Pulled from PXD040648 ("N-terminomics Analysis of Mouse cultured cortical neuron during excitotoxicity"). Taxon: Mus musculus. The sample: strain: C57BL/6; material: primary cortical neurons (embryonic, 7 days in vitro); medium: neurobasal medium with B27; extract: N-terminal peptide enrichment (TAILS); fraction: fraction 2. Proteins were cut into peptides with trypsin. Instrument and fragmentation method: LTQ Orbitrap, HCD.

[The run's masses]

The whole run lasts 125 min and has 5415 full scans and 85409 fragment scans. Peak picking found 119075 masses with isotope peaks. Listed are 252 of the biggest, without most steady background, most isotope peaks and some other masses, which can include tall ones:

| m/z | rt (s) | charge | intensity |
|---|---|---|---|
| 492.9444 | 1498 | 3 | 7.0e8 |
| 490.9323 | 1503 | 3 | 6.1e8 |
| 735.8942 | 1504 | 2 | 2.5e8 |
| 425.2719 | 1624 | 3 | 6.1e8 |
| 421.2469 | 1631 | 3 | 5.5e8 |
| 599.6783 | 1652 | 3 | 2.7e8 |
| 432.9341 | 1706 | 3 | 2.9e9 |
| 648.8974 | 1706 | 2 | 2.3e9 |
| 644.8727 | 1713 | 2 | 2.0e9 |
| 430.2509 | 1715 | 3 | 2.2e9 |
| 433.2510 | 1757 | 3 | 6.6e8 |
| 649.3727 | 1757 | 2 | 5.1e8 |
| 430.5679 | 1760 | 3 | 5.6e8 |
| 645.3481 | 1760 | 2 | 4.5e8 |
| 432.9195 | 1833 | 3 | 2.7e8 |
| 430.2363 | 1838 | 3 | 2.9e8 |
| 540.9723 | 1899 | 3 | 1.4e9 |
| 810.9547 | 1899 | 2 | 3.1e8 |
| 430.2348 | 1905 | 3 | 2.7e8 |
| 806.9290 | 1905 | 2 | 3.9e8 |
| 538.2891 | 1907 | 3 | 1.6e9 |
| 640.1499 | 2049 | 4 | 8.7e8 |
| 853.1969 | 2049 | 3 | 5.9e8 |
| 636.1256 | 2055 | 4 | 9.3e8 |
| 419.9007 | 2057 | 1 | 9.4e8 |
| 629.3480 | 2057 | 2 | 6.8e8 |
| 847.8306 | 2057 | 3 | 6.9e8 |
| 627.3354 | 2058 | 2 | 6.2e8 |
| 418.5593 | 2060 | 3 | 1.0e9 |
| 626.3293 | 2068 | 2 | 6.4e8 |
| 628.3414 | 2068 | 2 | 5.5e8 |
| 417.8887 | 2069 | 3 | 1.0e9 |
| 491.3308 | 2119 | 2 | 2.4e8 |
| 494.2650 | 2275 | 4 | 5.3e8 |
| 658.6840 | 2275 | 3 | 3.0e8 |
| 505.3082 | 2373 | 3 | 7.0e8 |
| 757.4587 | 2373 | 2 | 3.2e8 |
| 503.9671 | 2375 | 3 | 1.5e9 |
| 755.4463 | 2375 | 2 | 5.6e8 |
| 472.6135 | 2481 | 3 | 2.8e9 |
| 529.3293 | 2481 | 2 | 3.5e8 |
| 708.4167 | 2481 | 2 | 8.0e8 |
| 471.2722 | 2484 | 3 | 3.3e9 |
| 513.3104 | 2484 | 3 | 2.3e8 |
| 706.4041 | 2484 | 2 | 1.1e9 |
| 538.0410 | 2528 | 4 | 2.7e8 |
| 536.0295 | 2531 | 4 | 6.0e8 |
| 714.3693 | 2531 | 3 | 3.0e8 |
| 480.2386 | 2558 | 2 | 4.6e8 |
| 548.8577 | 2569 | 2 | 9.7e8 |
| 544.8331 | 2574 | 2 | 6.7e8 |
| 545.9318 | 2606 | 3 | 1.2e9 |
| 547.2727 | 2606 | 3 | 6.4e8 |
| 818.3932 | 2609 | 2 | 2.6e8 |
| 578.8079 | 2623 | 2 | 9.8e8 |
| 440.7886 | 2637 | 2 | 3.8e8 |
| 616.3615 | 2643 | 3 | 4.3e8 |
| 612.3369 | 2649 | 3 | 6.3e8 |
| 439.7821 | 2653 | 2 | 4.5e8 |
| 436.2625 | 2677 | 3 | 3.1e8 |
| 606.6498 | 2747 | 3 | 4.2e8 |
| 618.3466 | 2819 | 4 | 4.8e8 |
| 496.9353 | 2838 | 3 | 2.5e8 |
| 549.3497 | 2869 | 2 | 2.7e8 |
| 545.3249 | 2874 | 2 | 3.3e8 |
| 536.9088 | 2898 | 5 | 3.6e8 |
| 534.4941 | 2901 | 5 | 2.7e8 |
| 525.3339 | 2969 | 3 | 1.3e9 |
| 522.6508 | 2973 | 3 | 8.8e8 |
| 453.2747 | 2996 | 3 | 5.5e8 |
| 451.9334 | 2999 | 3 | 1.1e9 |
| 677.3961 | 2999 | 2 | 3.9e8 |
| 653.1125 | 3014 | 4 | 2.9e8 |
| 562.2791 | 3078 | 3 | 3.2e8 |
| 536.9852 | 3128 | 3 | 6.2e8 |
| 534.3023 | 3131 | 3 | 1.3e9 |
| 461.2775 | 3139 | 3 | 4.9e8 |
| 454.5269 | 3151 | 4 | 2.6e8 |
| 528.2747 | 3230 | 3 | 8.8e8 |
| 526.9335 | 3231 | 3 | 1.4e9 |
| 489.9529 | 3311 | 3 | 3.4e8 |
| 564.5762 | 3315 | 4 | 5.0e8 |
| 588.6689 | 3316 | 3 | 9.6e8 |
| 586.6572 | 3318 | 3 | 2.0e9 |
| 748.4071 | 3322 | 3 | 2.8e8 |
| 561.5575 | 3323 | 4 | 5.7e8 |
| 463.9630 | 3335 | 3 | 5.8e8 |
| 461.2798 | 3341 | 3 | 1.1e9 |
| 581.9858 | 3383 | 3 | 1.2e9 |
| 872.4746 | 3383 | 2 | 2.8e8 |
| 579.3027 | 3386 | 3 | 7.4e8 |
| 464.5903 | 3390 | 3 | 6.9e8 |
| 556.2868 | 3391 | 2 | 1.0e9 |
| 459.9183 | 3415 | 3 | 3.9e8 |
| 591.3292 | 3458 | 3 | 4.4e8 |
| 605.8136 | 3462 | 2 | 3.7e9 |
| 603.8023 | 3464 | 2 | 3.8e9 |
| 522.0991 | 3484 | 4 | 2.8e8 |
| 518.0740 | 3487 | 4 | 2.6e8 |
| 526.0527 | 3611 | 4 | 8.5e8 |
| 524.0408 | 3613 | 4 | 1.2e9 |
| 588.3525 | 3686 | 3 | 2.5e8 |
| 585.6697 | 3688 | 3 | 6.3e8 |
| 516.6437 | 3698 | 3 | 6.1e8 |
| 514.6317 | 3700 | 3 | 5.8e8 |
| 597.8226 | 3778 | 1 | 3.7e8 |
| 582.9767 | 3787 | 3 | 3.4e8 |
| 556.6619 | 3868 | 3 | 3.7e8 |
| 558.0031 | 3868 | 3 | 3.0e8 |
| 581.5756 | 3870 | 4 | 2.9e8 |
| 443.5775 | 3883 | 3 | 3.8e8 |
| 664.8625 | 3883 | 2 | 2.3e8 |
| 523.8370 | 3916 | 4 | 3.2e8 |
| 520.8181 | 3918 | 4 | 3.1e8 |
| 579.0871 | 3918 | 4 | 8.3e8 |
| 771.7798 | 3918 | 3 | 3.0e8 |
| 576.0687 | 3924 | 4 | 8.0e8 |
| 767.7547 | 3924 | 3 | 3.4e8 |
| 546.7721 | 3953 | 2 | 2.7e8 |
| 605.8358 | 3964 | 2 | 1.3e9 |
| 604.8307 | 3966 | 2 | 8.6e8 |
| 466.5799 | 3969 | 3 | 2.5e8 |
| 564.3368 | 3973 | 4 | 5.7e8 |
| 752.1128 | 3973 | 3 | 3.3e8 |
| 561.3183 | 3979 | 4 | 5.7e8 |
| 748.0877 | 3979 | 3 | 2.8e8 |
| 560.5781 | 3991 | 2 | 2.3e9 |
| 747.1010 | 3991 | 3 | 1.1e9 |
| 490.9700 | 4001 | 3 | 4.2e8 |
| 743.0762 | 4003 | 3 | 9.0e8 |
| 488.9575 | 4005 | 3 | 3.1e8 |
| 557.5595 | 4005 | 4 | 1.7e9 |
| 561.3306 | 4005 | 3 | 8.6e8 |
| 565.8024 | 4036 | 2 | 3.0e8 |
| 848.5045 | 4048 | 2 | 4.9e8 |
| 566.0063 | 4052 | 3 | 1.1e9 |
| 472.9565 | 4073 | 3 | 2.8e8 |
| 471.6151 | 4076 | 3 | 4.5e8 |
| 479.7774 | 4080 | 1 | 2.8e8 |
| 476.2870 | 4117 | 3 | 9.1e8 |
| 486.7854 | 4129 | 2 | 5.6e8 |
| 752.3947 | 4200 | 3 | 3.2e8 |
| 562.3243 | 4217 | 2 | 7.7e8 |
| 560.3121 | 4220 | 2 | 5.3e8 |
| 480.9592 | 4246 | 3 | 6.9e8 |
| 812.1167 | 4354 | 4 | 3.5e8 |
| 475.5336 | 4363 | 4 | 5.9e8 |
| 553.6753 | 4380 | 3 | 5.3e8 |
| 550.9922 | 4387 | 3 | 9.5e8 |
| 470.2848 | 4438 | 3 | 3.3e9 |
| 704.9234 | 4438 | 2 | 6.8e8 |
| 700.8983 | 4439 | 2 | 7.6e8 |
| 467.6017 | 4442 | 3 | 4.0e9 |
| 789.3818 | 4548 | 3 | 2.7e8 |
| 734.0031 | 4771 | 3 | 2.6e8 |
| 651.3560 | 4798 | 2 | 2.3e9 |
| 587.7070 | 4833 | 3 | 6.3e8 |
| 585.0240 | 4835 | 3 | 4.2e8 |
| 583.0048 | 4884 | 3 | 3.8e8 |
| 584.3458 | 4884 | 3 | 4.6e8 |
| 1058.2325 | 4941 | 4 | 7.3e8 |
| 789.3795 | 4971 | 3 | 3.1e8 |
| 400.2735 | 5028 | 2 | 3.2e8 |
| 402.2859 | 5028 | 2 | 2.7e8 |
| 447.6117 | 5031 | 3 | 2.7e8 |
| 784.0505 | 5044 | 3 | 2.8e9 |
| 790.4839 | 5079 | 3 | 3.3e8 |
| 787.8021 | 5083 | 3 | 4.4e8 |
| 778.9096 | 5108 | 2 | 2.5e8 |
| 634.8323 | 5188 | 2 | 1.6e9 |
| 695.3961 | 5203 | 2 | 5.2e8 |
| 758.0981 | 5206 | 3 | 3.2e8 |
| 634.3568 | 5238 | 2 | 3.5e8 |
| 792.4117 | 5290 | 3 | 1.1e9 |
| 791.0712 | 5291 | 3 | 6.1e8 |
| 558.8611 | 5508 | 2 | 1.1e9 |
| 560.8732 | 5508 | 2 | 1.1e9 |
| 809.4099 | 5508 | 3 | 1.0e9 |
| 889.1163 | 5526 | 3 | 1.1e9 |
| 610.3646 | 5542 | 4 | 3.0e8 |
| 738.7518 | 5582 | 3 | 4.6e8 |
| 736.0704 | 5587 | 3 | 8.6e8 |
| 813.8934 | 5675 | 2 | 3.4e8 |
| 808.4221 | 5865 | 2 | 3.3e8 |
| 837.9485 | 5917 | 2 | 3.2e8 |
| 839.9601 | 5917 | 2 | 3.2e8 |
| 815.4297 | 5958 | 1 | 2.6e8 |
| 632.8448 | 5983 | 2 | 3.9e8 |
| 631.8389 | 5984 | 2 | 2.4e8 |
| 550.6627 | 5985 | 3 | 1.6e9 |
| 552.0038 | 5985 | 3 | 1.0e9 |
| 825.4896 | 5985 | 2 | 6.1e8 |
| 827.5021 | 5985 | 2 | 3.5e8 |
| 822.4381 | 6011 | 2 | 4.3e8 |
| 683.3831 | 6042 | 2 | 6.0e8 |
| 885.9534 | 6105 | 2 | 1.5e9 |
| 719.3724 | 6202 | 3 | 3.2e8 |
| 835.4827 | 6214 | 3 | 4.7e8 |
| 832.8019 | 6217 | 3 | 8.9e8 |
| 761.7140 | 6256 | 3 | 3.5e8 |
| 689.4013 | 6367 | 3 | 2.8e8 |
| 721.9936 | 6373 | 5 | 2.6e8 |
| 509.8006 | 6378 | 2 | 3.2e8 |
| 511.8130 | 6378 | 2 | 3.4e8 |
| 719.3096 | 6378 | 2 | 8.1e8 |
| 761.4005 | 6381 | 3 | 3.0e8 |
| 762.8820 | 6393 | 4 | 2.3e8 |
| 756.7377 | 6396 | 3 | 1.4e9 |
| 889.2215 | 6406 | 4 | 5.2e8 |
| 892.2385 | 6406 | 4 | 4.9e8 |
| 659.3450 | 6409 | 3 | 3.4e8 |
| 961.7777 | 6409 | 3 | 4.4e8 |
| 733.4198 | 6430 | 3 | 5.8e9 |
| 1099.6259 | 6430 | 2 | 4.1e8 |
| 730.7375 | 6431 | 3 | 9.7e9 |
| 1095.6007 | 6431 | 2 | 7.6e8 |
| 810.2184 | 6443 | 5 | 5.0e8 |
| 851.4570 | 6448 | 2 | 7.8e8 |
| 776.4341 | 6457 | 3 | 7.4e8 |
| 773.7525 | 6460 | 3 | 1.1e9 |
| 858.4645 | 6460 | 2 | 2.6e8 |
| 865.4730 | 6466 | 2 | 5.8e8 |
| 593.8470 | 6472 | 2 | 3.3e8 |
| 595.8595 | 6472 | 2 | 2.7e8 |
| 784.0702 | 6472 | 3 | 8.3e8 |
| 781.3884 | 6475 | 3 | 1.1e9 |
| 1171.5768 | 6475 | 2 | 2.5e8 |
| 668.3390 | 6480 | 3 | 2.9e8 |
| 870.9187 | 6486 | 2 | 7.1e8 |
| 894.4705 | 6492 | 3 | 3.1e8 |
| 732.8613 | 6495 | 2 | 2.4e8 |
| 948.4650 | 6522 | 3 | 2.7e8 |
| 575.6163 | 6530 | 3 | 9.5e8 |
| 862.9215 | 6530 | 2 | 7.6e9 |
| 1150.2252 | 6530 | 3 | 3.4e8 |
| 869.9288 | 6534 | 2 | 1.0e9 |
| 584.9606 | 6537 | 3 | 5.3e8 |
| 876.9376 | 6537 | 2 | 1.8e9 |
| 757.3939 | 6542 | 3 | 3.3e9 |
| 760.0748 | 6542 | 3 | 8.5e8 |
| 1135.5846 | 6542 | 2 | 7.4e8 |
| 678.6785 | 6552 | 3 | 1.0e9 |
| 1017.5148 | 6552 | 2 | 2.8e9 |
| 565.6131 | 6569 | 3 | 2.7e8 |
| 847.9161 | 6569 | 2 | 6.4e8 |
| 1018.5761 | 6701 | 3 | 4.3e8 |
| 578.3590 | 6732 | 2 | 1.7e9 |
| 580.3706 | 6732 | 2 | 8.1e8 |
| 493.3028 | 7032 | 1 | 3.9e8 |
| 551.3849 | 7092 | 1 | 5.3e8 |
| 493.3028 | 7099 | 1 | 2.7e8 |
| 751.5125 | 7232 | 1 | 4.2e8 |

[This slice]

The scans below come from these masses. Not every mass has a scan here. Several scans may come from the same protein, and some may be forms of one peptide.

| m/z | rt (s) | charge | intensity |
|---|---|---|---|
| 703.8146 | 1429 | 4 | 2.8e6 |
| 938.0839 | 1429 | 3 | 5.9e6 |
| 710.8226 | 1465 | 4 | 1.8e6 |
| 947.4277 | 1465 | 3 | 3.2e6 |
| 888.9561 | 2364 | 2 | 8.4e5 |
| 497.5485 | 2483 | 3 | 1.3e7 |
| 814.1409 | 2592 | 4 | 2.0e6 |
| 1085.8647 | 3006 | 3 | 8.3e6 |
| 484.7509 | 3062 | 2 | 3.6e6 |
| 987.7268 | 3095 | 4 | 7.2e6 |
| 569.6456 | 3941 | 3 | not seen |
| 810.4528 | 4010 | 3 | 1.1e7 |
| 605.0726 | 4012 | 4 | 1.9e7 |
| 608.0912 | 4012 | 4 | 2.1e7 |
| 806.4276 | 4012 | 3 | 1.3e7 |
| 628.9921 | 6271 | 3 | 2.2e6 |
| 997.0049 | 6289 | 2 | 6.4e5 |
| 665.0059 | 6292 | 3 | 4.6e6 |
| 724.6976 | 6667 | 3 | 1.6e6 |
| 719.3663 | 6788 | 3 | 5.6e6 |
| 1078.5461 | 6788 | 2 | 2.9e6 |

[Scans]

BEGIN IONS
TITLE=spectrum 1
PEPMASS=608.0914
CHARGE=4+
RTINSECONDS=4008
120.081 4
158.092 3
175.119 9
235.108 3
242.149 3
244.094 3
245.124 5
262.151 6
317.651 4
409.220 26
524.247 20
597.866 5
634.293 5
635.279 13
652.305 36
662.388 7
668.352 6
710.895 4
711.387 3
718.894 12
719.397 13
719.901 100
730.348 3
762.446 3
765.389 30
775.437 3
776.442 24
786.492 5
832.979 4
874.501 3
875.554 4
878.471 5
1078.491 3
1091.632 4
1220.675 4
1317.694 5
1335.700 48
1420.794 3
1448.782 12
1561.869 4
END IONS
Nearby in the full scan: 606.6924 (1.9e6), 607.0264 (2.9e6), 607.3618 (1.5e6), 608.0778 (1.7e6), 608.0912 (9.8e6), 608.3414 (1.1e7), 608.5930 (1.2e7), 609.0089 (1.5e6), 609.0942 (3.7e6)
Peak labels: 175.119 -> y1 +R, 262.151 -> y2 +S, 409.220 -> y3 +F, 524.247 -> y4 +D, 652.305 -> y5 +Q, 765.389 -> y6 +L, 878.471 -> y7 +L, 597.866 -> b11^2+, 662.388 -> b12^2+ +E, 719.901 -> b13^2+ +D, 776.442 -> b14^2+ +L, 832.979 -> b15^2+ +L, 158.092 -> y1-NH3, 245.124 -> y2-NH3, 634.293 -> y5-H2O, 635.279 -> y5-NH3, 317.651 -> y5-H2O^2+, 1420.794 -> b13-H2O, 710.895 -> b13-H2O^2+, 711.387 -> b13-NH3^2+, 235.108 -> internal FS, 242.149 -> internal LQ, 244.094 -> internal QD, 120.081 -> immonium F
Sequence: [+32.0564]-APK[+32.0564]GGSK[+32.0564]QQSEEDLLLQDFSR, probable, 90%

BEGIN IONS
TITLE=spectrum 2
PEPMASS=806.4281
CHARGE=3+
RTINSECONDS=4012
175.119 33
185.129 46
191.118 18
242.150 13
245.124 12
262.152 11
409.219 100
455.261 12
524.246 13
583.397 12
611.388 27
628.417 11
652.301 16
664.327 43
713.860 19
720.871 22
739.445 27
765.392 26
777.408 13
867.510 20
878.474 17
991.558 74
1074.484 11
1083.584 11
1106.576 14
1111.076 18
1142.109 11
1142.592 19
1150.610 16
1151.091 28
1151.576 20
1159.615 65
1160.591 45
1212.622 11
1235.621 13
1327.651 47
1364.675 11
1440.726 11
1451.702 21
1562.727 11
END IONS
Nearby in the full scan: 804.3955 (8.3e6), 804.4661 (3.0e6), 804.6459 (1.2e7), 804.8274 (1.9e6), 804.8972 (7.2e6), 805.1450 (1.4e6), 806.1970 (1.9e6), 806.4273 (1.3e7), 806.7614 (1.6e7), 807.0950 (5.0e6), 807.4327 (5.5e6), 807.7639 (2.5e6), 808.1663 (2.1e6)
Relative to scan 1, the neutral mass is about 12.07 Da lighter. Recurring here: that scan's y1, y2, y3, y4, y5, y6 and y7. Shifted by that mass, divided by the ion's charge: scan 1's b13^2+ to 713.860.
Peak labels: 175.119 -> y1 +R, 262.152 -> y2 +S, 409.219 -> y3 +F, 524.246 -> y4 +D, 652.301 -> y5 +Q, 765.392 -> y6 +L, 878.474 -> y7 +L, 991.558 -> y8 +L, 1106.576 -> y9 +D, 1235.621 -> y10 +E, 1364.675 -> y11 +E, 1451.702 -> y12 +S, 1111.076 -> y19^2+, 1159.615 -> y20^2+ +P, 713.860 -> b13^2+, 245.124 -> y2-NH3, 1562.727 -> y13-NH3, 1150.610 -> y20-H2O^2+, 1151.091 -> y20-NH3^2+, 242.150 -> internal LQ, 455.261 -> internal PK[+28.0313]GGS, 611.388 -> internal PK[+28.0313]GGSK[+28.0313]
Sequence: [+28.0313]-APK[+28.0313]GGSK[+28.0313]QQSEEDLLLQDFSR, probable, 90%

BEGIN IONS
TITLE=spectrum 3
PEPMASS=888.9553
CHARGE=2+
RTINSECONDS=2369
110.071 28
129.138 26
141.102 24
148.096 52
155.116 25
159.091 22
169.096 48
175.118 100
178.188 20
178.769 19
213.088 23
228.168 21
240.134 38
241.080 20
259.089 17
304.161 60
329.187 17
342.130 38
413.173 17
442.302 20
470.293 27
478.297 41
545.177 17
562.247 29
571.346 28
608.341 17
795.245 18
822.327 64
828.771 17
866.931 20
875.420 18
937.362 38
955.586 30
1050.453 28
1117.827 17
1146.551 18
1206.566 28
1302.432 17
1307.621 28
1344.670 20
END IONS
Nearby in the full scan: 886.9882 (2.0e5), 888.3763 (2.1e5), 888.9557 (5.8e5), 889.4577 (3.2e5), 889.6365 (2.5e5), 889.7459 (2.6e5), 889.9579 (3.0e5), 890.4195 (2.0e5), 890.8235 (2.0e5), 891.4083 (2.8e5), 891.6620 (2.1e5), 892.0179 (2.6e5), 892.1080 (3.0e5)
Peak labels: 175.118 -> y1 +R, 304.161 -> y2 +E, 562.247 -> y4 +EE, 822.327 -> y6 +ME, 937.362 -> y7 +D, 1050.453 -> y8 +L, 1206.566 -> y9 +K[+28.0313], 1307.621 -> y10 +T, 228.168 -> b2 +[+28.0313]-KA, 470.293 -> b4 +LE, 571.346 -> b5 +T, 955.586 -> b8 +K[+28.0313]LD, 478.297 -> b8^2+, 608.341 -> b10^2+ +ME, 129.138 -> a1, 442.302 -> a4
Sequence: [+28.0313]-KALETK[+28.0313]LDMEEEER, favoured, 80%; alternatively K[+28.0313]ALETK[+28.0313]LDMEEEER, outside chance, 5%
The peaks do not settle the modification site.

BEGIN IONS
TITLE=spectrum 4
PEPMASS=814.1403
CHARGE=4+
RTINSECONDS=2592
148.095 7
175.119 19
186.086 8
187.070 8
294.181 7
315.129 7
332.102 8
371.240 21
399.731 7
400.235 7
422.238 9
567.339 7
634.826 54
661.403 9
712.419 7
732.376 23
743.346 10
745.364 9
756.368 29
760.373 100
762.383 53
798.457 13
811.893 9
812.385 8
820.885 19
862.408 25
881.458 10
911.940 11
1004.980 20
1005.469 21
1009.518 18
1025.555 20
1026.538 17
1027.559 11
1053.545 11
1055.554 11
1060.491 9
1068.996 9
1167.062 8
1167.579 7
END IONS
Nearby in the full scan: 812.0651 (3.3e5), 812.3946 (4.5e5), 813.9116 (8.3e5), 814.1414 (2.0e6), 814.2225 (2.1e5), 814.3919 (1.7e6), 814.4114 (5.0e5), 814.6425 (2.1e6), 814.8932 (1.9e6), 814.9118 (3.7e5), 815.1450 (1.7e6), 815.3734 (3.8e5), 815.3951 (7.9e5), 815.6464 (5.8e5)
Peak labels: 175.119 -> y1 +R, 371.240 -> y3 +PV, 712.419 -> y6 +QGR, 1026.538 -> y10, 634.826 -> y12^2+ +NQ, 756.368 -> y15^2+ +GAD, 820.885 -> y16^2+ +E, 760.373 -> b6, 1053.545 -> b9 +PPV, 567.339 -> y5-NH3, 881.458 -> y8-NH3, 1009.518 -> y10-NH3, 811.893 -> y16-H2O^2+, 812.385 -> y16-NH3^2+, 743.346 -> b6-NH3, 732.376 -> a6, 1025.555 -> a9, 186.086 -> internal QG, 187.070 -> internal GE, 294.181 -> internal PPV, 315.129 -> internal QGE, 422.238 -> internal PPVQ
Sequence: R[+14.0157]PQYSNPPVQGEVM[+15.9949]EGADNQGAGEQGRPVR, outside chance, 35%

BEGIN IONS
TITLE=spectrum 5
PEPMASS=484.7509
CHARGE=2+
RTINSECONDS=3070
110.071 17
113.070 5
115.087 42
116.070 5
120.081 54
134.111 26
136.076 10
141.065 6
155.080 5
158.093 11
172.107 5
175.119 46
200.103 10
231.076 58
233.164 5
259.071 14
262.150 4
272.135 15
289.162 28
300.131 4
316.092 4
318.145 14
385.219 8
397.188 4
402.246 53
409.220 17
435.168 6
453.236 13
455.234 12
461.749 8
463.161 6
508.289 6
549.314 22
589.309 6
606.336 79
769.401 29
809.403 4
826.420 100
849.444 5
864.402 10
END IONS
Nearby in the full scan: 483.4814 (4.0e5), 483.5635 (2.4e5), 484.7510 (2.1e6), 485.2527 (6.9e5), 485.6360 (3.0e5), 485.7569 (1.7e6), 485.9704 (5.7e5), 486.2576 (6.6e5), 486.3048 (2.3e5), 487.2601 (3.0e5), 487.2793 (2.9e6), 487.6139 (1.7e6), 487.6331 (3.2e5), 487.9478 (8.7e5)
Peak labels: 175.119 -> y1 +R, 289.162 -> y2 +N, 402.246 -> y3 +I, 549.314 -> y4 +F, 606.336 -> y5 +G, 769.401 -> y6 +Y, 826.420 -> y7 +G, 200.103 -> b2 +[+28.0313]-NG, 158.093 -> y1-NH3, 272.135 -> y2-NH3, 385.219 -> y3-NH3, 589.309 -> y5-NH3, 115.087 -> a1, 172.107 -> a2, 120.081 -> immonium F, 136.076 -> immonium Y
Sequence: [+28.0313]-NGYGFINR, probable, 90%

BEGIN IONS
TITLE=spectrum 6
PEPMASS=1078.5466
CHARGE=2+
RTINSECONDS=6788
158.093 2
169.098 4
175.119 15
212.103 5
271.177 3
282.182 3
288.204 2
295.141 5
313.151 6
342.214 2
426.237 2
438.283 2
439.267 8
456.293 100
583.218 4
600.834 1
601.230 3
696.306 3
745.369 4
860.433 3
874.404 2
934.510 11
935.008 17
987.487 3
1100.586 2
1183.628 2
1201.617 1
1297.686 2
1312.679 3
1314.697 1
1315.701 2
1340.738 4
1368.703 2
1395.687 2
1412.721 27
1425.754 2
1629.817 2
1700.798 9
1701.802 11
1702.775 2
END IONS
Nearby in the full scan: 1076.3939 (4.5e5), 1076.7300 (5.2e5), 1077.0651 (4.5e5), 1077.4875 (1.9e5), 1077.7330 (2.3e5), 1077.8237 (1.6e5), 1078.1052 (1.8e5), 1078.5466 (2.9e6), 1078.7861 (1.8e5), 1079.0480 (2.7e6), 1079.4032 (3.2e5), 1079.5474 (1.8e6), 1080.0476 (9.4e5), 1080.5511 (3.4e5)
Peak labels: 175.119 -> y1 +R, 288.204 -> y2 +L, 456.293 -> y4 +PA, 860.433 -> y8, 600.834 -> y11^2+ +ALR, 934.510 -> y17^2+, 601.230 -> b5, 1700.798 -> b15, 158.093 -> y1-NH3, 271.177 -> y2-NH3, 342.214 -> y3-NH3, 438.283 -> y4-H2O, 439.267 -> y4-NH3, 1183.628 -> y11-NH3, 1312.679 -> y12-NH3, 1425.754 -> y13-NH3, 583.218 -> b5-H2O, 696.306 -> b6-H2O, 169.098 -> internal PA, 212.103 -> internal PN, 282.182 -> internal PAL, 295.141 -> internal PNT-H2O, 313.151 -> internal PNT, 426.237 -> internal PNTI, 935.008 -> y17^2+ isotope, 1701.802 -> b15 isotope
Sequence: [+42.0106]-MDPNTIIEALRGTMDPALR, probable, 90%

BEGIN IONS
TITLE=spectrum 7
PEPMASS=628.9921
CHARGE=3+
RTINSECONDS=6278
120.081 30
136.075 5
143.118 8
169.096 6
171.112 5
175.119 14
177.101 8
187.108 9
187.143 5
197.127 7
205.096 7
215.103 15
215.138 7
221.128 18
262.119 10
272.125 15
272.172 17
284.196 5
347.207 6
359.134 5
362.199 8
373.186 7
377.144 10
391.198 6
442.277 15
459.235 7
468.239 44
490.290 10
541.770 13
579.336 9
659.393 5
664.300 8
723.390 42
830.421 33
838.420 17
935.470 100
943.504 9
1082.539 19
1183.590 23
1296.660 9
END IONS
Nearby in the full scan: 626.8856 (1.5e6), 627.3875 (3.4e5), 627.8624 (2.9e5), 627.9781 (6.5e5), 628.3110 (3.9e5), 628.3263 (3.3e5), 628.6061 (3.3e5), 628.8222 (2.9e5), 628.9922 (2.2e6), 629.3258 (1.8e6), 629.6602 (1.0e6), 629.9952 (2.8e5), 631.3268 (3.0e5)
Peak labels: 175.119 -> y1 +R, 272.172 -> y2 +P, 442.277 -> y4 +GI, 579.336 -> y5 +H, 723.390 -> y7 +GS, 362.199 -> y7^2+, 838.420 -> y8 +D, 935.470 -> y9 +P, 468.239 -> y9^2+, 1082.539 -> y10 +F, 541.770 -> y10^2+, 1183.590 -> y11 +T, 1296.660 -> y12 +L, 215.103 -> b2 +VD, 272.125 -> b3 +G, 459.235 -> y9-H2O^2+, 187.108 -> a2, 143.118 -> internal GL-CO, 171.112 -> internal GL, 177.101 -> internal GF-CO, 187.143 -> internal LT-CO, 197.127 -> internal LT-H2O, 205.096 -> internal GF, 215.138 -> internal LT, 262.119 -> internal GFG, 284.196 -> internal GLL, 377.144 -> internal DGFG, 120.081 -> immonium F
Sequence: VDGFGLLTFPDGSHGIPR, secure, 99%

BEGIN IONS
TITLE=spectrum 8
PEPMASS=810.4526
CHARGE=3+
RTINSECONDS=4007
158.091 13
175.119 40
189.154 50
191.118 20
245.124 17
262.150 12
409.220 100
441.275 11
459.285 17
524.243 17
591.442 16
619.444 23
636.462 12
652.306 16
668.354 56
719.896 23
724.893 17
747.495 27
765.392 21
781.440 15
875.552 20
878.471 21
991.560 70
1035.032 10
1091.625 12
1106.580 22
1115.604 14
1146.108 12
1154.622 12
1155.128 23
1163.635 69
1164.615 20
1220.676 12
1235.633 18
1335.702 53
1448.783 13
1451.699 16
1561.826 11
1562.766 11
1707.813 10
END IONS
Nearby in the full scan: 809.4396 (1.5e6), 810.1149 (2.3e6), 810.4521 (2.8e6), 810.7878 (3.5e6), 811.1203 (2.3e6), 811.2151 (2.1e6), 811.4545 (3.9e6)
Same neutral mass as scan 1, at another charge and at about the same time. Shared peaks include scan 1's b13^2+, y1, y2, y3, y4, y5, y6 and y7.
Peak labels: 175.119 -> y1 +R, 262.150 -> y2 +S, 409.220 -> y3 +F, 524.243 -> y4 +D, 652.306 -> y5 +Q, 765.392 -> y6 +L, 878.471 -> y7 +L, 991.560 -> y8 +L, 1106.580 -> y9 +D, 1235.633 -> y10 +E, 1451.699 -> y12 +SE, 1707.813 -> y14 +QQ, 1035.032 -> y18^2+, 1163.635 -> y20^2+ +PK[+32.0564], 719.896 -> b13^2+, 158.091 -> y1-NH3, 245.124 -> y2-NH3, 1154.622 -> y20-H2O^2+, 1155.128 -> y20-NH3^2+, 459.285 -> internal PK[+32.0564]GGS
Sequence: [+32.0564]-APK[+32.0564]GGSK[+32.0564]QQSEEDLLLQDFSR, probable, 90%

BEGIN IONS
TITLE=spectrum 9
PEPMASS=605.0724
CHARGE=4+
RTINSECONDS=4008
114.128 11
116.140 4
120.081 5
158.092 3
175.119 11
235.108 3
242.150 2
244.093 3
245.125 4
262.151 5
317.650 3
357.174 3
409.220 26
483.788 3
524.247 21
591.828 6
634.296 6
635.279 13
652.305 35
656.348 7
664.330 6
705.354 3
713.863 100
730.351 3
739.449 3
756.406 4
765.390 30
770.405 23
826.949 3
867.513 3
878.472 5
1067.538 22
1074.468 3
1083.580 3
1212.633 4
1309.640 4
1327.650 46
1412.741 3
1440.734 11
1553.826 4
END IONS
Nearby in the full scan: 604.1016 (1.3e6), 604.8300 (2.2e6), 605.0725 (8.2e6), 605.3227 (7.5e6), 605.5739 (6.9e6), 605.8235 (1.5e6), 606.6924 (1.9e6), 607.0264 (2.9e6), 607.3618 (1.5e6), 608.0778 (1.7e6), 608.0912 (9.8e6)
Same neutral mass as scan 2, at another charge and at about the same time. Shared peaks include that scan's b13^2+, y1, y2, y3, y4, y5, y6 and y7.
Peak labels: 175.119 -> y1 +R, 262.151 -> y2 +S, 409.220 -> y3 +F, 524.247 -> y4 +D, 652.305 -> y5 +Q, 765.390 -> y6 +L, 878.472 -> y7 +L, 483.788 -> b9^2+, 591.828 -> b11^2+ +SE, 656.348 -> b12^2+ +E, 713.863 -> b13^2+ +D, 770.405 -> b14^2+ +L, 826.949 -> b15^2+ +L, 158.092 -> y1-NH3, 245.125 -> y2-NH3, 634.296 -> y5-H2O, 635.279 -> y5-NH3, 317.650 -> y5-H2O^2+, 705.354 -> b13-NH3^2+, 235.108 -> internal FS, 242.150 -> internal LQ, 244.093 -> internal QD, 120.081 -> immonium F
Sequence: [+28.0313]-APK[+28.0313]GGSK[+28.0313]QQSEEDLLLQDFSR, probable, 90%

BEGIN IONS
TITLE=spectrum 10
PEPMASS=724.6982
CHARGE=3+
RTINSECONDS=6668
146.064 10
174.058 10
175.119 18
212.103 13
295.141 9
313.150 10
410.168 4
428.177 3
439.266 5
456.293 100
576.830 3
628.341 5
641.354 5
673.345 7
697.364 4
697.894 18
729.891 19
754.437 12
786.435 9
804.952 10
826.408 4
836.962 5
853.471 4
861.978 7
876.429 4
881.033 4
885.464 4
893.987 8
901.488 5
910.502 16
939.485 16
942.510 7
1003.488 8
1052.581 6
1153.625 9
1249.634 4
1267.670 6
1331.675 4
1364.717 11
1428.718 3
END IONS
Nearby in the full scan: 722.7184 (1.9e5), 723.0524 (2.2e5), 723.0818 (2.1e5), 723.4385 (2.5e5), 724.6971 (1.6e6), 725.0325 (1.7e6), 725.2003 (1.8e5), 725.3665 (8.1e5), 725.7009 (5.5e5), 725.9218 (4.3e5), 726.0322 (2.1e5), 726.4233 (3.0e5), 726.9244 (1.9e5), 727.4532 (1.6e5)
Against scan 6, the neutral mass is about 15.99 Da heavier. Recurring here: that scan's y1 and y4. Shifted by that mass, divided by the ion's charge: that scan's y8 to 876.429, y17^2+ to 942.510.
Peak labels: 175.119 -> y1 +R, 456.293 -> y4 +PAL, 876.429 -> y8, 673.345 -> y12^2+, 729.891 -> y13^2+ +I, 786.435 -> y14^2+ +I, 836.962 -> y15^2+ +T, 893.987 -> y16^2+ +N, 942.510 -> y17^2+ +P, 174.058 -> b1 +[+42.0106]-M, 439.266 -> y4-NH3, 641.354 -> y12-CH4SO^2+, 697.894 -> y13-CH4SO^2+, 754.437 -> y14-CH4SO^2+, 861.978 -> y16-CH4SO^2+, 885.464 -> y16-NH3^2+, 910.502 -> y17-CH4SO^2+, 146.064 -> a1, 212.103 -> internal PN, 295.141 -> internal PNT-H2O, 313.150 -> internal PNT, 428.177 -> internal DPNT
Sequence: [+42.0106]-MDPNTIIEALRGTM[+15.9949]DPALR, secure, 99%

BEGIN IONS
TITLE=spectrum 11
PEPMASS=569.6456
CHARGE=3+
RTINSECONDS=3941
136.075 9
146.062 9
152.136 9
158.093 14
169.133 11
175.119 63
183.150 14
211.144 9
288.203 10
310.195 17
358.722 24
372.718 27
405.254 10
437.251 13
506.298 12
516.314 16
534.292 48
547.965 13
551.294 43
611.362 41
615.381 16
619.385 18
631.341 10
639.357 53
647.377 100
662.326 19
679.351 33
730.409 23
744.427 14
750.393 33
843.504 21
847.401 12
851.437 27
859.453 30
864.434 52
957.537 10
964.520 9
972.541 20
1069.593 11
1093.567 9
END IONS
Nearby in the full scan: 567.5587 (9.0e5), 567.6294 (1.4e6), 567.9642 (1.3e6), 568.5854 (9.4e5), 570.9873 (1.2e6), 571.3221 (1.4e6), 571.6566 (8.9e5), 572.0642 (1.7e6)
Peak labels: 175.119 -> y1 +R, 437.251 -> y3 +YV, 551.294 -> y4 +N, 679.351 -> y5 +Q, 750.393 -> y6 +A, 864.434 -> y7 +N, 405.254 -> b3 +TFK[+28.0313], 534.292 -> b4 +E, 647.377 -> b5 +L, 744.427 -> b6 +P, 372.718 -> b6^2+, 843.504 -> b7 +V, 957.537 -> b8 +N, 158.093 -> y1-NH3, 662.326 -> y5-NH3, 847.401 -> y7-NH3, 506.298 -> a4, 619.385 -> a5, 183.150 -> internal LP-CO, 211.144 -> internal LP, 136.075 -> immonium Y
Sequence: TFK[+28.0313]ELPVNAQNYVR, probable, 85%

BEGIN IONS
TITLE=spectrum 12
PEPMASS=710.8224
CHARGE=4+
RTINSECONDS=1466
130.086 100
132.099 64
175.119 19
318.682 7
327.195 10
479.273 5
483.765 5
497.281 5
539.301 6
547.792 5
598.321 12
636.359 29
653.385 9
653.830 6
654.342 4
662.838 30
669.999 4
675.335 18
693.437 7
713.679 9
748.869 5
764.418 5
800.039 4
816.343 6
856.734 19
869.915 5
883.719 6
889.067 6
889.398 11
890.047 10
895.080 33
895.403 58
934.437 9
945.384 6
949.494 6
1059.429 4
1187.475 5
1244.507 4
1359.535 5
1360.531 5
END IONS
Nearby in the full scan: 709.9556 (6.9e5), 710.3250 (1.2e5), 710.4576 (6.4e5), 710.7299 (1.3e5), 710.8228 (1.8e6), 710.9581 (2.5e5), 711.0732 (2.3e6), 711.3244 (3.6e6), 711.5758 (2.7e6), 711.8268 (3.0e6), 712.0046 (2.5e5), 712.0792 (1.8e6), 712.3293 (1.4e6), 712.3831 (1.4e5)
Peak labels: 175.119 -> y1 +R, 653.385 -> y5, 327.195 -> y5^2+, 483.765 -> y8^2+ +GQQ, 547.792 -> y9^2+ +Q, 598.321 -> y10^2+ +T, 662.838 -> y11^2+ +E, 748.869 -> y13^2+ +GD, 869.915 -> y15^2+ +NQ, 934.437 -> y16^2+ +E, 675.335 -> y17^3+ +K[+28.0313], 713.679 -> y18^3+ +D, 856.734 -> y22^3+, 895.080 -> y23^3+ +D, 889.398 -> b23^3+, 539.301 -> y4-NH3, 636.359 -> y5-NH3, 318.682 -> y5-NH3^2+, 764.418 -> y6-NH3, 949.494 -> y8-NH3, 653.830 -> y11-H2O^2+, 130.086 -> a1, 479.273 -> internal PPQR
Sequence: [+28.0313]-EDGNEEDK[+28.0313]ENQGDETQGQQPPQRR, probable, 90%

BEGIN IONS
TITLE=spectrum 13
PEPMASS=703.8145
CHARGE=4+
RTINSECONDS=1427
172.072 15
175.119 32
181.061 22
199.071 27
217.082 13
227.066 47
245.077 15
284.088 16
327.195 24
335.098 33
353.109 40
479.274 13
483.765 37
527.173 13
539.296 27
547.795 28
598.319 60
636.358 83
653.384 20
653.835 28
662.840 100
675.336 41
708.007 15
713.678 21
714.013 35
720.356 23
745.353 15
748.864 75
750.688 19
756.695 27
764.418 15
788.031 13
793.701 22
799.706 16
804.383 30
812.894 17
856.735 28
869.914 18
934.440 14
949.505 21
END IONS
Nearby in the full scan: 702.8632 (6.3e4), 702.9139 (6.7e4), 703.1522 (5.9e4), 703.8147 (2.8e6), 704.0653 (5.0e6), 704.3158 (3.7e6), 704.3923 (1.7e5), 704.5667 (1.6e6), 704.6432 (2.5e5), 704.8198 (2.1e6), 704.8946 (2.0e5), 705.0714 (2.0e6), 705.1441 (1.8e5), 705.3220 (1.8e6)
Relative to scan 12, the neutral mass is about 28.03 Da lighter. The peaks in common include that scan's y10^2+, y11^2+, y13^2+, y15^2+, y16^2+, y17^3+, y18^3+ and y22^3+.
Peak labels: 175.119 -> y1 +R, 653.384 -> y5, 327.195 -> y5^2+, 483.765 -> y8^2+ +GQQ, 547.795 -> y9^2+ +Q, 598.319 -> y10^2+ +T, 662.840 -> y11^2+ +E, 720.356 -> y12^2+ +D, 748.864 -> y13^2+ +G, 812.894 -> y14^2+ +Q, 869.914 -> y15^2+ +N, 934.440 -> y16^2+ +E, 675.336 -> y17^3+ +K[+28.0313], 713.678 -> y18^3+ +D, 756.695 -> y19^3+ +E, 799.706 -> y20^3+ +E, 856.735 -> y22^3+ +GN, 245.077 -> b2 +ED, 636.358 -> y5-NH3, 764.418 -> y6-NH3, 949.505 -> y8-NH3, 653.835 -> y11-H2O^2+, 804.383 -> y14-NH3^2+, 227.066 -> b2-H2O, 284.088 -> b3-H2O, 527.173 -> b5-H2O, 217.082 -> a2, 172.072 -> internal GN, 479.274 -> internal PPQR, 714.013 -> y18^3+ isotope
Sequence: EDGNEEDK[+28.0313]ENQGDETQGQQPPQRR, probable, 85%

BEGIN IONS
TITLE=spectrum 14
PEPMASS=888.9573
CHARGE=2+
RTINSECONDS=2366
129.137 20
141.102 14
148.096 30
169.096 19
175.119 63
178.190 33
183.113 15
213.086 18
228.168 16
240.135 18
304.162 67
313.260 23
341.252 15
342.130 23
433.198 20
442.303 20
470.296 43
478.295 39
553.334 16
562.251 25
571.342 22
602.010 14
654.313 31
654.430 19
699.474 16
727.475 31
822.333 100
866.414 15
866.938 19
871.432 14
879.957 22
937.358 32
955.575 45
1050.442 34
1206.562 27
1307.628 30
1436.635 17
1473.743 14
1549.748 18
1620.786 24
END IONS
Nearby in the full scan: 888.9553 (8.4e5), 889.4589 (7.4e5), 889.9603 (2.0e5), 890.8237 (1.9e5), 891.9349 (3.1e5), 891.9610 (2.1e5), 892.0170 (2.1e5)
Peak labels: 175.119 -> y1 +R, 304.162 -> y2 +E, 433.198 -> y3 +E, 562.251 -> y4 +E, 822.333 -> y6 +ME, 937.358 -> y7 +D, 1050.442 -> y8 +L, 1206.562 -> y9 +K[+28.0313], 1307.628 -> y10 +T, 654.313 -> y10^2+, 1436.635 -> y11 +E, 1549.748 -> y12 +L, 1620.786 -> y13 +A, 228.168 -> b2 +[+28.0313]-KA, 341.252 -> b3 +L, 470.296 -> b4 +E, 571.342 -> b5 +T, 727.475 -> b6 +K[+28.0313], 955.575 -> b8 +LD, 478.295 -> b8^2+, 1473.743 -> b12, 553.334 -> b5-H2O, 129.137 -> a1, 313.260 -> a3, 442.303 -> a4, 699.474 -> a6, 879.957 -> precursor-H2O^2+
Sequence: [+28.0313]-KALETK[+28.0313]LDMEEEER, probable, 90%

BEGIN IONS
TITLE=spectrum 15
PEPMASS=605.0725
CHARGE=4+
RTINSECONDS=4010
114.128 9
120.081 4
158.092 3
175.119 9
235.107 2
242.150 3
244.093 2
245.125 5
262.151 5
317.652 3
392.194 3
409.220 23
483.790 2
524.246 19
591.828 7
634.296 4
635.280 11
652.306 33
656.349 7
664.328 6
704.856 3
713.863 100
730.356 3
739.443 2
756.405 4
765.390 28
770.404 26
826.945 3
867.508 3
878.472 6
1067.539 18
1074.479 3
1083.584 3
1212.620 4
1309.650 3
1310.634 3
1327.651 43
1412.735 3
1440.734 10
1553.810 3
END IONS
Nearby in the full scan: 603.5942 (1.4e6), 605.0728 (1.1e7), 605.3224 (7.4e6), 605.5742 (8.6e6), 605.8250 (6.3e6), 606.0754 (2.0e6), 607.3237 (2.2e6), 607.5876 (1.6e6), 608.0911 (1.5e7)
Same precursor as scan 9 and at about the same time. Recurring here: that scan's b15^2+, y1, y2, y3, y4, y5, y6 and y7.
Peak labels: 175.119 -> y1 +R, 262.151 -> y2 +S, 409.220 -> y3 +F, 524.246 -> y4 +D, 652.306 -> y5 +Q, 765.390 -> y6 +L, 878.472 -> y7 +L, 483.790 -> b9^2+, 591.828 -> b11^2+ +SE, 656.349 -> b12^2+ +E, 713.863 -> b13^2+ +D, 770.404 -> b14^2+ +L, 826.945 -> b15^2+ +L, 158.092 -> y1-NH3, 245.125 -> y2-NH3, 392.194 -> y3-NH3, 634.296 -> y5-H2O, 635.280 -> y5-NH3, 317.652 -> y5-H2O^2+, 704.856 -> b13-H2O^2+, 235.107 -> internal FS, 242.150 -> internal LQ, 244.093 -> internal QD, 120.081 -> immonium F
Sequence: [+28.0313]-APK[+28.0313]GGSK[+28.0313]QQSEEDLLLQDFSR, probable, 90%

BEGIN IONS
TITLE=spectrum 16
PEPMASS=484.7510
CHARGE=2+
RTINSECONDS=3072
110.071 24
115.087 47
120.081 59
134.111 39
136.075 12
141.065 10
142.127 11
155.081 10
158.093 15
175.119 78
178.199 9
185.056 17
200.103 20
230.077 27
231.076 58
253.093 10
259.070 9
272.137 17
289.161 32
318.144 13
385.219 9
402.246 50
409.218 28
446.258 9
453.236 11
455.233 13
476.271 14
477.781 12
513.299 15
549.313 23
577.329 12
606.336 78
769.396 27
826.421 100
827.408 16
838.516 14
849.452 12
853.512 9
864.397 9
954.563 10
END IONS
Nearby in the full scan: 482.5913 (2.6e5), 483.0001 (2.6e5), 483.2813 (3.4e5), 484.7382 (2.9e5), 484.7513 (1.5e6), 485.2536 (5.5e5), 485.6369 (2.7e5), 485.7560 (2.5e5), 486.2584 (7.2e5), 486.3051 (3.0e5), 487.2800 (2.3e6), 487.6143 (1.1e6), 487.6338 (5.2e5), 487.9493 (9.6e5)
Same precursor as scan 5 and at about the same time. Recurring here: scan 5's b2, y1, y2, y3, y4, y5, y6 and y7.
Peak labels: 175.119 -> y1 +R, 289.161 -> y2 +N, 402.246 -> y3 +I, 549.313 -> y4 +F, 606.336 -> y5 +G, 769.396 -> y6 +Y, 826.421 -> y7 +G, 200.103 -> b2 +[+28.0313]-NG, 158.093 -> y1-NH3, 272.137 -> y2-NH3, 385.219 -> y3-NH3, 115.087 -> a1, 120.081 -> immonium F, 136.075 -> immonium Y
Sequence: [+28.0313]-NGYGFINR, probable, 90%

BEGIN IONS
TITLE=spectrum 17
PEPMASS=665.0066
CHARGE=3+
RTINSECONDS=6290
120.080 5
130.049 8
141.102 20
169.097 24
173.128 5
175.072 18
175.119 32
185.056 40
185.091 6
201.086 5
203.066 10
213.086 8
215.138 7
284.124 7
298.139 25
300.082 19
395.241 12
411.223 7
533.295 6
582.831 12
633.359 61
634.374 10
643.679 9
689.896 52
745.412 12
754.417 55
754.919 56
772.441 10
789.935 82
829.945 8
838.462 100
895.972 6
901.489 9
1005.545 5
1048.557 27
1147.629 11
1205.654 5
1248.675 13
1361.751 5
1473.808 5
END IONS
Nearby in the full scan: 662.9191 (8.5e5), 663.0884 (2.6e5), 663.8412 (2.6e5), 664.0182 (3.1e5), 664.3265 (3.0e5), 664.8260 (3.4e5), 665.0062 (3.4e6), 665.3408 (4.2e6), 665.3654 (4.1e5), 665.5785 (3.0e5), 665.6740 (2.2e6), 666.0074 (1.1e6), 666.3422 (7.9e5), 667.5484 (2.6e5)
Peak labels: 175.119 -> y1 +R, 395.241 -> y6^2+, 533.295 -> y8^2+ +FE, 582.831 -> y9^2+ +V, 633.359 -> y10^2+ +T, 689.896 -> y11^2+ +L, 754.417 -> y12^2+ +E, 789.935 -> y13^2+ +A, 838.462 -> y14^2+ +P, 895.972 -> y15^2+ +D, 203.066 -> b2 +DS, 772.441 -> y6-NH3, 901.489 -> y7-NH3, 1048.557 -> y8-NH3, 1147.629 -> y9-NH3, 1248.675 -> y10-NH3, 1361.751 -> y11-NH3, 745.412 -> y12-H2O^2+, 829.945 -> y14-NH3^2+, 185.056 -> b2-H2O, 300.082 -> b3-H2O, 175.072 -> a2, 141.102 -> internal PA-CO, 169.097 -> internal PA, 185.091 -> internal DP-CO, 201.086 -> internal AE, 213.086 -> internal DP, 215.138 -> internal LT, 284.124 -> internal DPA, 298.139 -> internal PAE, 411.223 -> internal PAEL, 120.080 -> immonium F, 754.919 -> y12^2+ isotope
Sequence: DSDPAELTVFERPTFLR, secure, 99%

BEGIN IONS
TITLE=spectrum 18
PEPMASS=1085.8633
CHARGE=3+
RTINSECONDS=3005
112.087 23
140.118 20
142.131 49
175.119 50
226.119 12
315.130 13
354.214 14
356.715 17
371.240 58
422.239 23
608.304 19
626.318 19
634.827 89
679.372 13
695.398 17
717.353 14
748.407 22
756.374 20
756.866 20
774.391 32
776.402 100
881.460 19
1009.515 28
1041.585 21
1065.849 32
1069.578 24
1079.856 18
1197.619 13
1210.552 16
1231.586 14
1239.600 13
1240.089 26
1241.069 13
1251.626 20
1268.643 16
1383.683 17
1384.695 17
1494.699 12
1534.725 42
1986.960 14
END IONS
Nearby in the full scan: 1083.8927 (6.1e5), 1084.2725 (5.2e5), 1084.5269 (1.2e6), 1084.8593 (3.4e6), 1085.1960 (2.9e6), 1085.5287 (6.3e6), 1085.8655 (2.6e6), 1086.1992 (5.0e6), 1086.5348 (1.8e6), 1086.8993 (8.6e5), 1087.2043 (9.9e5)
Peak labels: 175.119 -> y1 +R, 371.240 -> y3 +PV, 356.715 -> y6^2+ +QGR, 1268.643 -> y12, 634.827 -> y12^2+, 1383.683 -> y13 +D, 756.374 -> y15^2+ +GA, 1239.600 -> y24^2+, 354.214 -> y3-NH3, 695.398 -> y6-NH3, 881.460 -> y8-NH3, 1009.515 -> y10-NH3, 1251.626 -> y12-NH3, 626.318 -> y12-NH3^2+, 1494.699 -> y15-NH3, 1079.856 -> precursor-H2O^3+, 226.119 -> internal PQ, 315.130 -> internal QGE, 422.239 -> internal PPVQ, 608.304 -> internal PPVQGE, 112.087 -> immonium R-NH3, 1384.695 -> y13 isotope
Sequence: [+32.0564]-RPQYSNPPVQGEVMEGADNQGAGEQGRPVR, uncertain, 40%

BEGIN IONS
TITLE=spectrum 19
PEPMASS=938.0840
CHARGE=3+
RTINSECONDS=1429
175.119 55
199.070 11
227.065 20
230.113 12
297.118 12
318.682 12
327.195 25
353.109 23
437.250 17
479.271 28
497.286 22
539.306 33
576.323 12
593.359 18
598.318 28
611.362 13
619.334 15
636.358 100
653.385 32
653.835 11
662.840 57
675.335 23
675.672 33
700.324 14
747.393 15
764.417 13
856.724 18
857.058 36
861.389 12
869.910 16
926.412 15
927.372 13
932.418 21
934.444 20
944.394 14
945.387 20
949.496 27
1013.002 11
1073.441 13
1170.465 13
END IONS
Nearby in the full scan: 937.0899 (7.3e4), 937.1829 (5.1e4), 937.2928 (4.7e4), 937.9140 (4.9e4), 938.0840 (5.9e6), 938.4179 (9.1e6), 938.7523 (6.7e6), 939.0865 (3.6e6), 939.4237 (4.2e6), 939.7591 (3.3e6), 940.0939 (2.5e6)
Peak labels: 175.119 -> y1 +R, 653.385 -> y5, 327.195 -> y5^2+, 598.318 -> y10^2+, 662.840 -> y11^2+ +E, 869.910 -> y15^2+, 934.444 -> y16^2+ +E, 856.724 -> y22^3+, 945.387 -> b8, 539.306 -> y4-NH3, 636.358 -> y5-NH3, 318.682 -> y5-NH3^2+, 764.417 -> y6-NH3, 949.496 -> y8-NH3, 653.835 -> y11-H2O^2+, 861.389 -> y15-NH3^2+, 227.065 -> b2-H2O, 927.372 -> b8-H2O, 1170.465 -> b10-H2O, 932.418 -> precursor-NH3^3+, 230.113 -> internal TQ, 479.271 -> internal PPQR, 857.058 -> y22^3+ isotope
Sequence: EDGNEEDK[+28.0313]ENQGDETQGQQPPQRR, outside chance, 35%

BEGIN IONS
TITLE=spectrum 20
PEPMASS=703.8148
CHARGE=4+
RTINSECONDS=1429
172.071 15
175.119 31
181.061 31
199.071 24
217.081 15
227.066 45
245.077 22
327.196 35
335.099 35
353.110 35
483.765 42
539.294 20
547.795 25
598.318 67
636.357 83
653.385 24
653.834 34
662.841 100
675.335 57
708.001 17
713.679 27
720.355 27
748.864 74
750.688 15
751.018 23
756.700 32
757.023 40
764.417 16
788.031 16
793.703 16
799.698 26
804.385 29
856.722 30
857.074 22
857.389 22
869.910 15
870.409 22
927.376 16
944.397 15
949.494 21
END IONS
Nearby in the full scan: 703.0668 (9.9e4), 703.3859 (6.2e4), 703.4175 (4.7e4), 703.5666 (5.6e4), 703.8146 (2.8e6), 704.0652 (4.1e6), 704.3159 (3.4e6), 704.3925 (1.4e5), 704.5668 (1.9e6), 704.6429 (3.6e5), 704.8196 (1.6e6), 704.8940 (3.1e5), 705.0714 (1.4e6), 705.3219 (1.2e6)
Same precursor as scan 13 and at about the same time. The peaks in common include that scan's y10^2+, y11^2+, y12^2+, y13^2+, y15^2+, y17^3+, y18^3+ and y22^3+.
Peak labels: 175.119 -> y1 +R, 653.385 -> y5, 327.196 -> y5^2+, 483.765 -> y8^2+ +GQQ, 547.795 -> y9^2+ +Q, 598.318 -> y10^2+ +T, 662.841 -> y11^2+ +E, 720.355 -> y12^2+ +D, 748.864 -> y13^2+ +G, 869.910 -> y15^2+ +NQ, 675.335 -> y17^3+ +K[+28.0313]E, 713.679 -> y18^3+ +D, 856.722 -> y22^3+, 245.077 -> b2 +ED, 636.357 -> y5-NH3, 764.417 -> y6-NH3, 949.494 -> y8-NH3, 653.834 -> y11-H2O^2+, 804.385 -> y14-NH3^2+, 227.066 -> b2-H2O, 927.376 -> b8-H2O, 217.081 -> a2, 172.071 -> internal GN, 870.409 -> y15^2+ isotope
Sequence: EDGNEEDK[+28.0313]ENQGDETQGQQPPQRR, favoured, 80%

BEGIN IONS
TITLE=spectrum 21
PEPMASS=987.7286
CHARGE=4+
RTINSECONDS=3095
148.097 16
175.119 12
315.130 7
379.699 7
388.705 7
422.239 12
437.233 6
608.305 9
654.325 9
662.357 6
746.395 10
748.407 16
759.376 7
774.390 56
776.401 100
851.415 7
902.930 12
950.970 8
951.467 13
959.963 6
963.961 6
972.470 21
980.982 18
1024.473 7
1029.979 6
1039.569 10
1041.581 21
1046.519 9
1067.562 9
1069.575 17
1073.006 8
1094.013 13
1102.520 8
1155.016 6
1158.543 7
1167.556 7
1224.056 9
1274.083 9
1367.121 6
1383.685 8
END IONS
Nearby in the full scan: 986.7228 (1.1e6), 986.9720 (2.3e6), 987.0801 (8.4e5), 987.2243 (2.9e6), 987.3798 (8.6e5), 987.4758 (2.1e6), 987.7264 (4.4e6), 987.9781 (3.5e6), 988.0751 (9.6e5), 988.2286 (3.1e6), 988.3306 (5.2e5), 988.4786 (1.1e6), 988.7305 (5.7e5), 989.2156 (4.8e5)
Peak labels: 175.119 -> y1 +R, 980.982 -> y17^2+, 654.325 -> y17^3+, 1102.520 -> y20^2+ +GAD, 1046.519 -> y8-NH3, 851.415 -> y15-NH3^2+, 972.470 -> y17-NH3^2+, 1029.979 -> y18-NH3^2+, 1094.013 -> y20-NH3^2+, 1158.543 -> y21-NH3^2+, 1224.056 -> y22-NH3^2+, 315.130 -> internal QGE, 422.239 -> internal PPVQ, 608.305 -> internal PPVQGE
Sequence: [+32.0564]-RPQYSNPPVQGEVMEGADNQGAGEQGRPVRQNMYR, uncertain, 40%

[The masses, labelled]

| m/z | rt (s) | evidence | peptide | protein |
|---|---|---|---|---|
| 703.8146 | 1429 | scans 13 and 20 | EDGNEEDK[+28.0313]ENQGDETQGQQPPQRR | Ybx1 |
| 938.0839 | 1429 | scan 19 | EDGNEEDK[+28.0313]ENQGDETQGQQPPQRR (only a guess) | Ybx1, if the peptide is right |
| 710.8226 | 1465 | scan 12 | [+28.0313]-EDGNEEDK[+28.0313]ENQGDETQGQQPPQRR | Ybx1 |
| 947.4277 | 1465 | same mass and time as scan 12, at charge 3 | [+28.0313]-EDGNEEDK[+28.0313]ENQGDETQGQQPPQRR | Ybx1 |
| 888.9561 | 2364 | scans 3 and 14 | [+28.0313]-KALETK[+28.0313]LDMEEEER | Kif3a |
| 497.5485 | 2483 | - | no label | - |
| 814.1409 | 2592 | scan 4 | R[+14.0157]PQYSNPPVQGEVM[+15.9949]EGADNQGAGEQGRPVR (only a guess) | Ybx1, if the peptide is right |
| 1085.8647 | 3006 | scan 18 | [+32.0564]-RPQYSNPPVQGEVMEGADNQGAGEQGRPVR (only a guess) | Ybx1, if the peptide is right |
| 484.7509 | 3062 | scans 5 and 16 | [+28.0313]-NGYGFINR | Ybx1 (or a close relative) |
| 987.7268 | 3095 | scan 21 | [+32.0564]-RPQYSNPPVQGEVMEGADNQGAGEQGRPVRQNMYR (only a guess) | Ybx1, if the peptide is right |
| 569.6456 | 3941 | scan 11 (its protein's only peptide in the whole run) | TFK[+28.0313]ELPVNAQNYVR | Adss2 (rests on one peptide) |
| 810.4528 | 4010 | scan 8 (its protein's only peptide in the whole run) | [+32.0564]-APK[+32.0564]GGSK[+32.0564]QQSEEDLLLQDFSR | Ssr3 (rests on one peptide) |
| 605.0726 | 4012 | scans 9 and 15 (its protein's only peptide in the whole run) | [+28.0313]-APK[+28.0313]GGSK[+28.0313]QQSEEDLLLQDFSR | Ssr3 (rests on one peptide) |
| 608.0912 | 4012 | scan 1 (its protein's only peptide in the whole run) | [+32.0564]-APK[+32.0564]GGSK[+32.0564]QQSEEDLLLQDFSR | Ssr3 (rests on one peptide) |
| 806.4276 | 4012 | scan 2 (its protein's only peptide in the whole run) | [+28.0313]-APK[+28.0313]GGSK[+28.0313]QQSEEDLLLQDFSR | Ssr3 (rests on one peptide) |
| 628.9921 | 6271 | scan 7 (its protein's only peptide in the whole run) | VDGFGLLTFPDGSHGIPR | Morn4 (rests on one peptide) |
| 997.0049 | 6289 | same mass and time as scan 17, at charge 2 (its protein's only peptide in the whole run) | DSDPAELTVFERPTFLR | Robo2 (rests on one peptide) |
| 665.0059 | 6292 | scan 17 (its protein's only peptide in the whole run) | DSDPAELTVFERPTFLR | Robo2 (rests on one peptide) |
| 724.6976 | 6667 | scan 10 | [+42.0106]-MDPNTIIEALRGTM[+15.9949]DPALR | Ipo7 |
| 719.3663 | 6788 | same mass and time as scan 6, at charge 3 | [+42.0106]-MDPNTIIEALRGTMDPALR | Ipo7 |
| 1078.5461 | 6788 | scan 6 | [+42.0106]-MDPNTIIEALRGTMDPALR | Ipo7 |

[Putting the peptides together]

- Scans 5, 12, 13 and 16: 2 peptides of Y-box-binding protein 1 (Ybx1, P62960). These scans cover residues 68-75 and 255-278 of its 322 residues. 1 of the peptides could also come from a close relative. Scans 4, 18, 19, 20 and 21 may belong here too.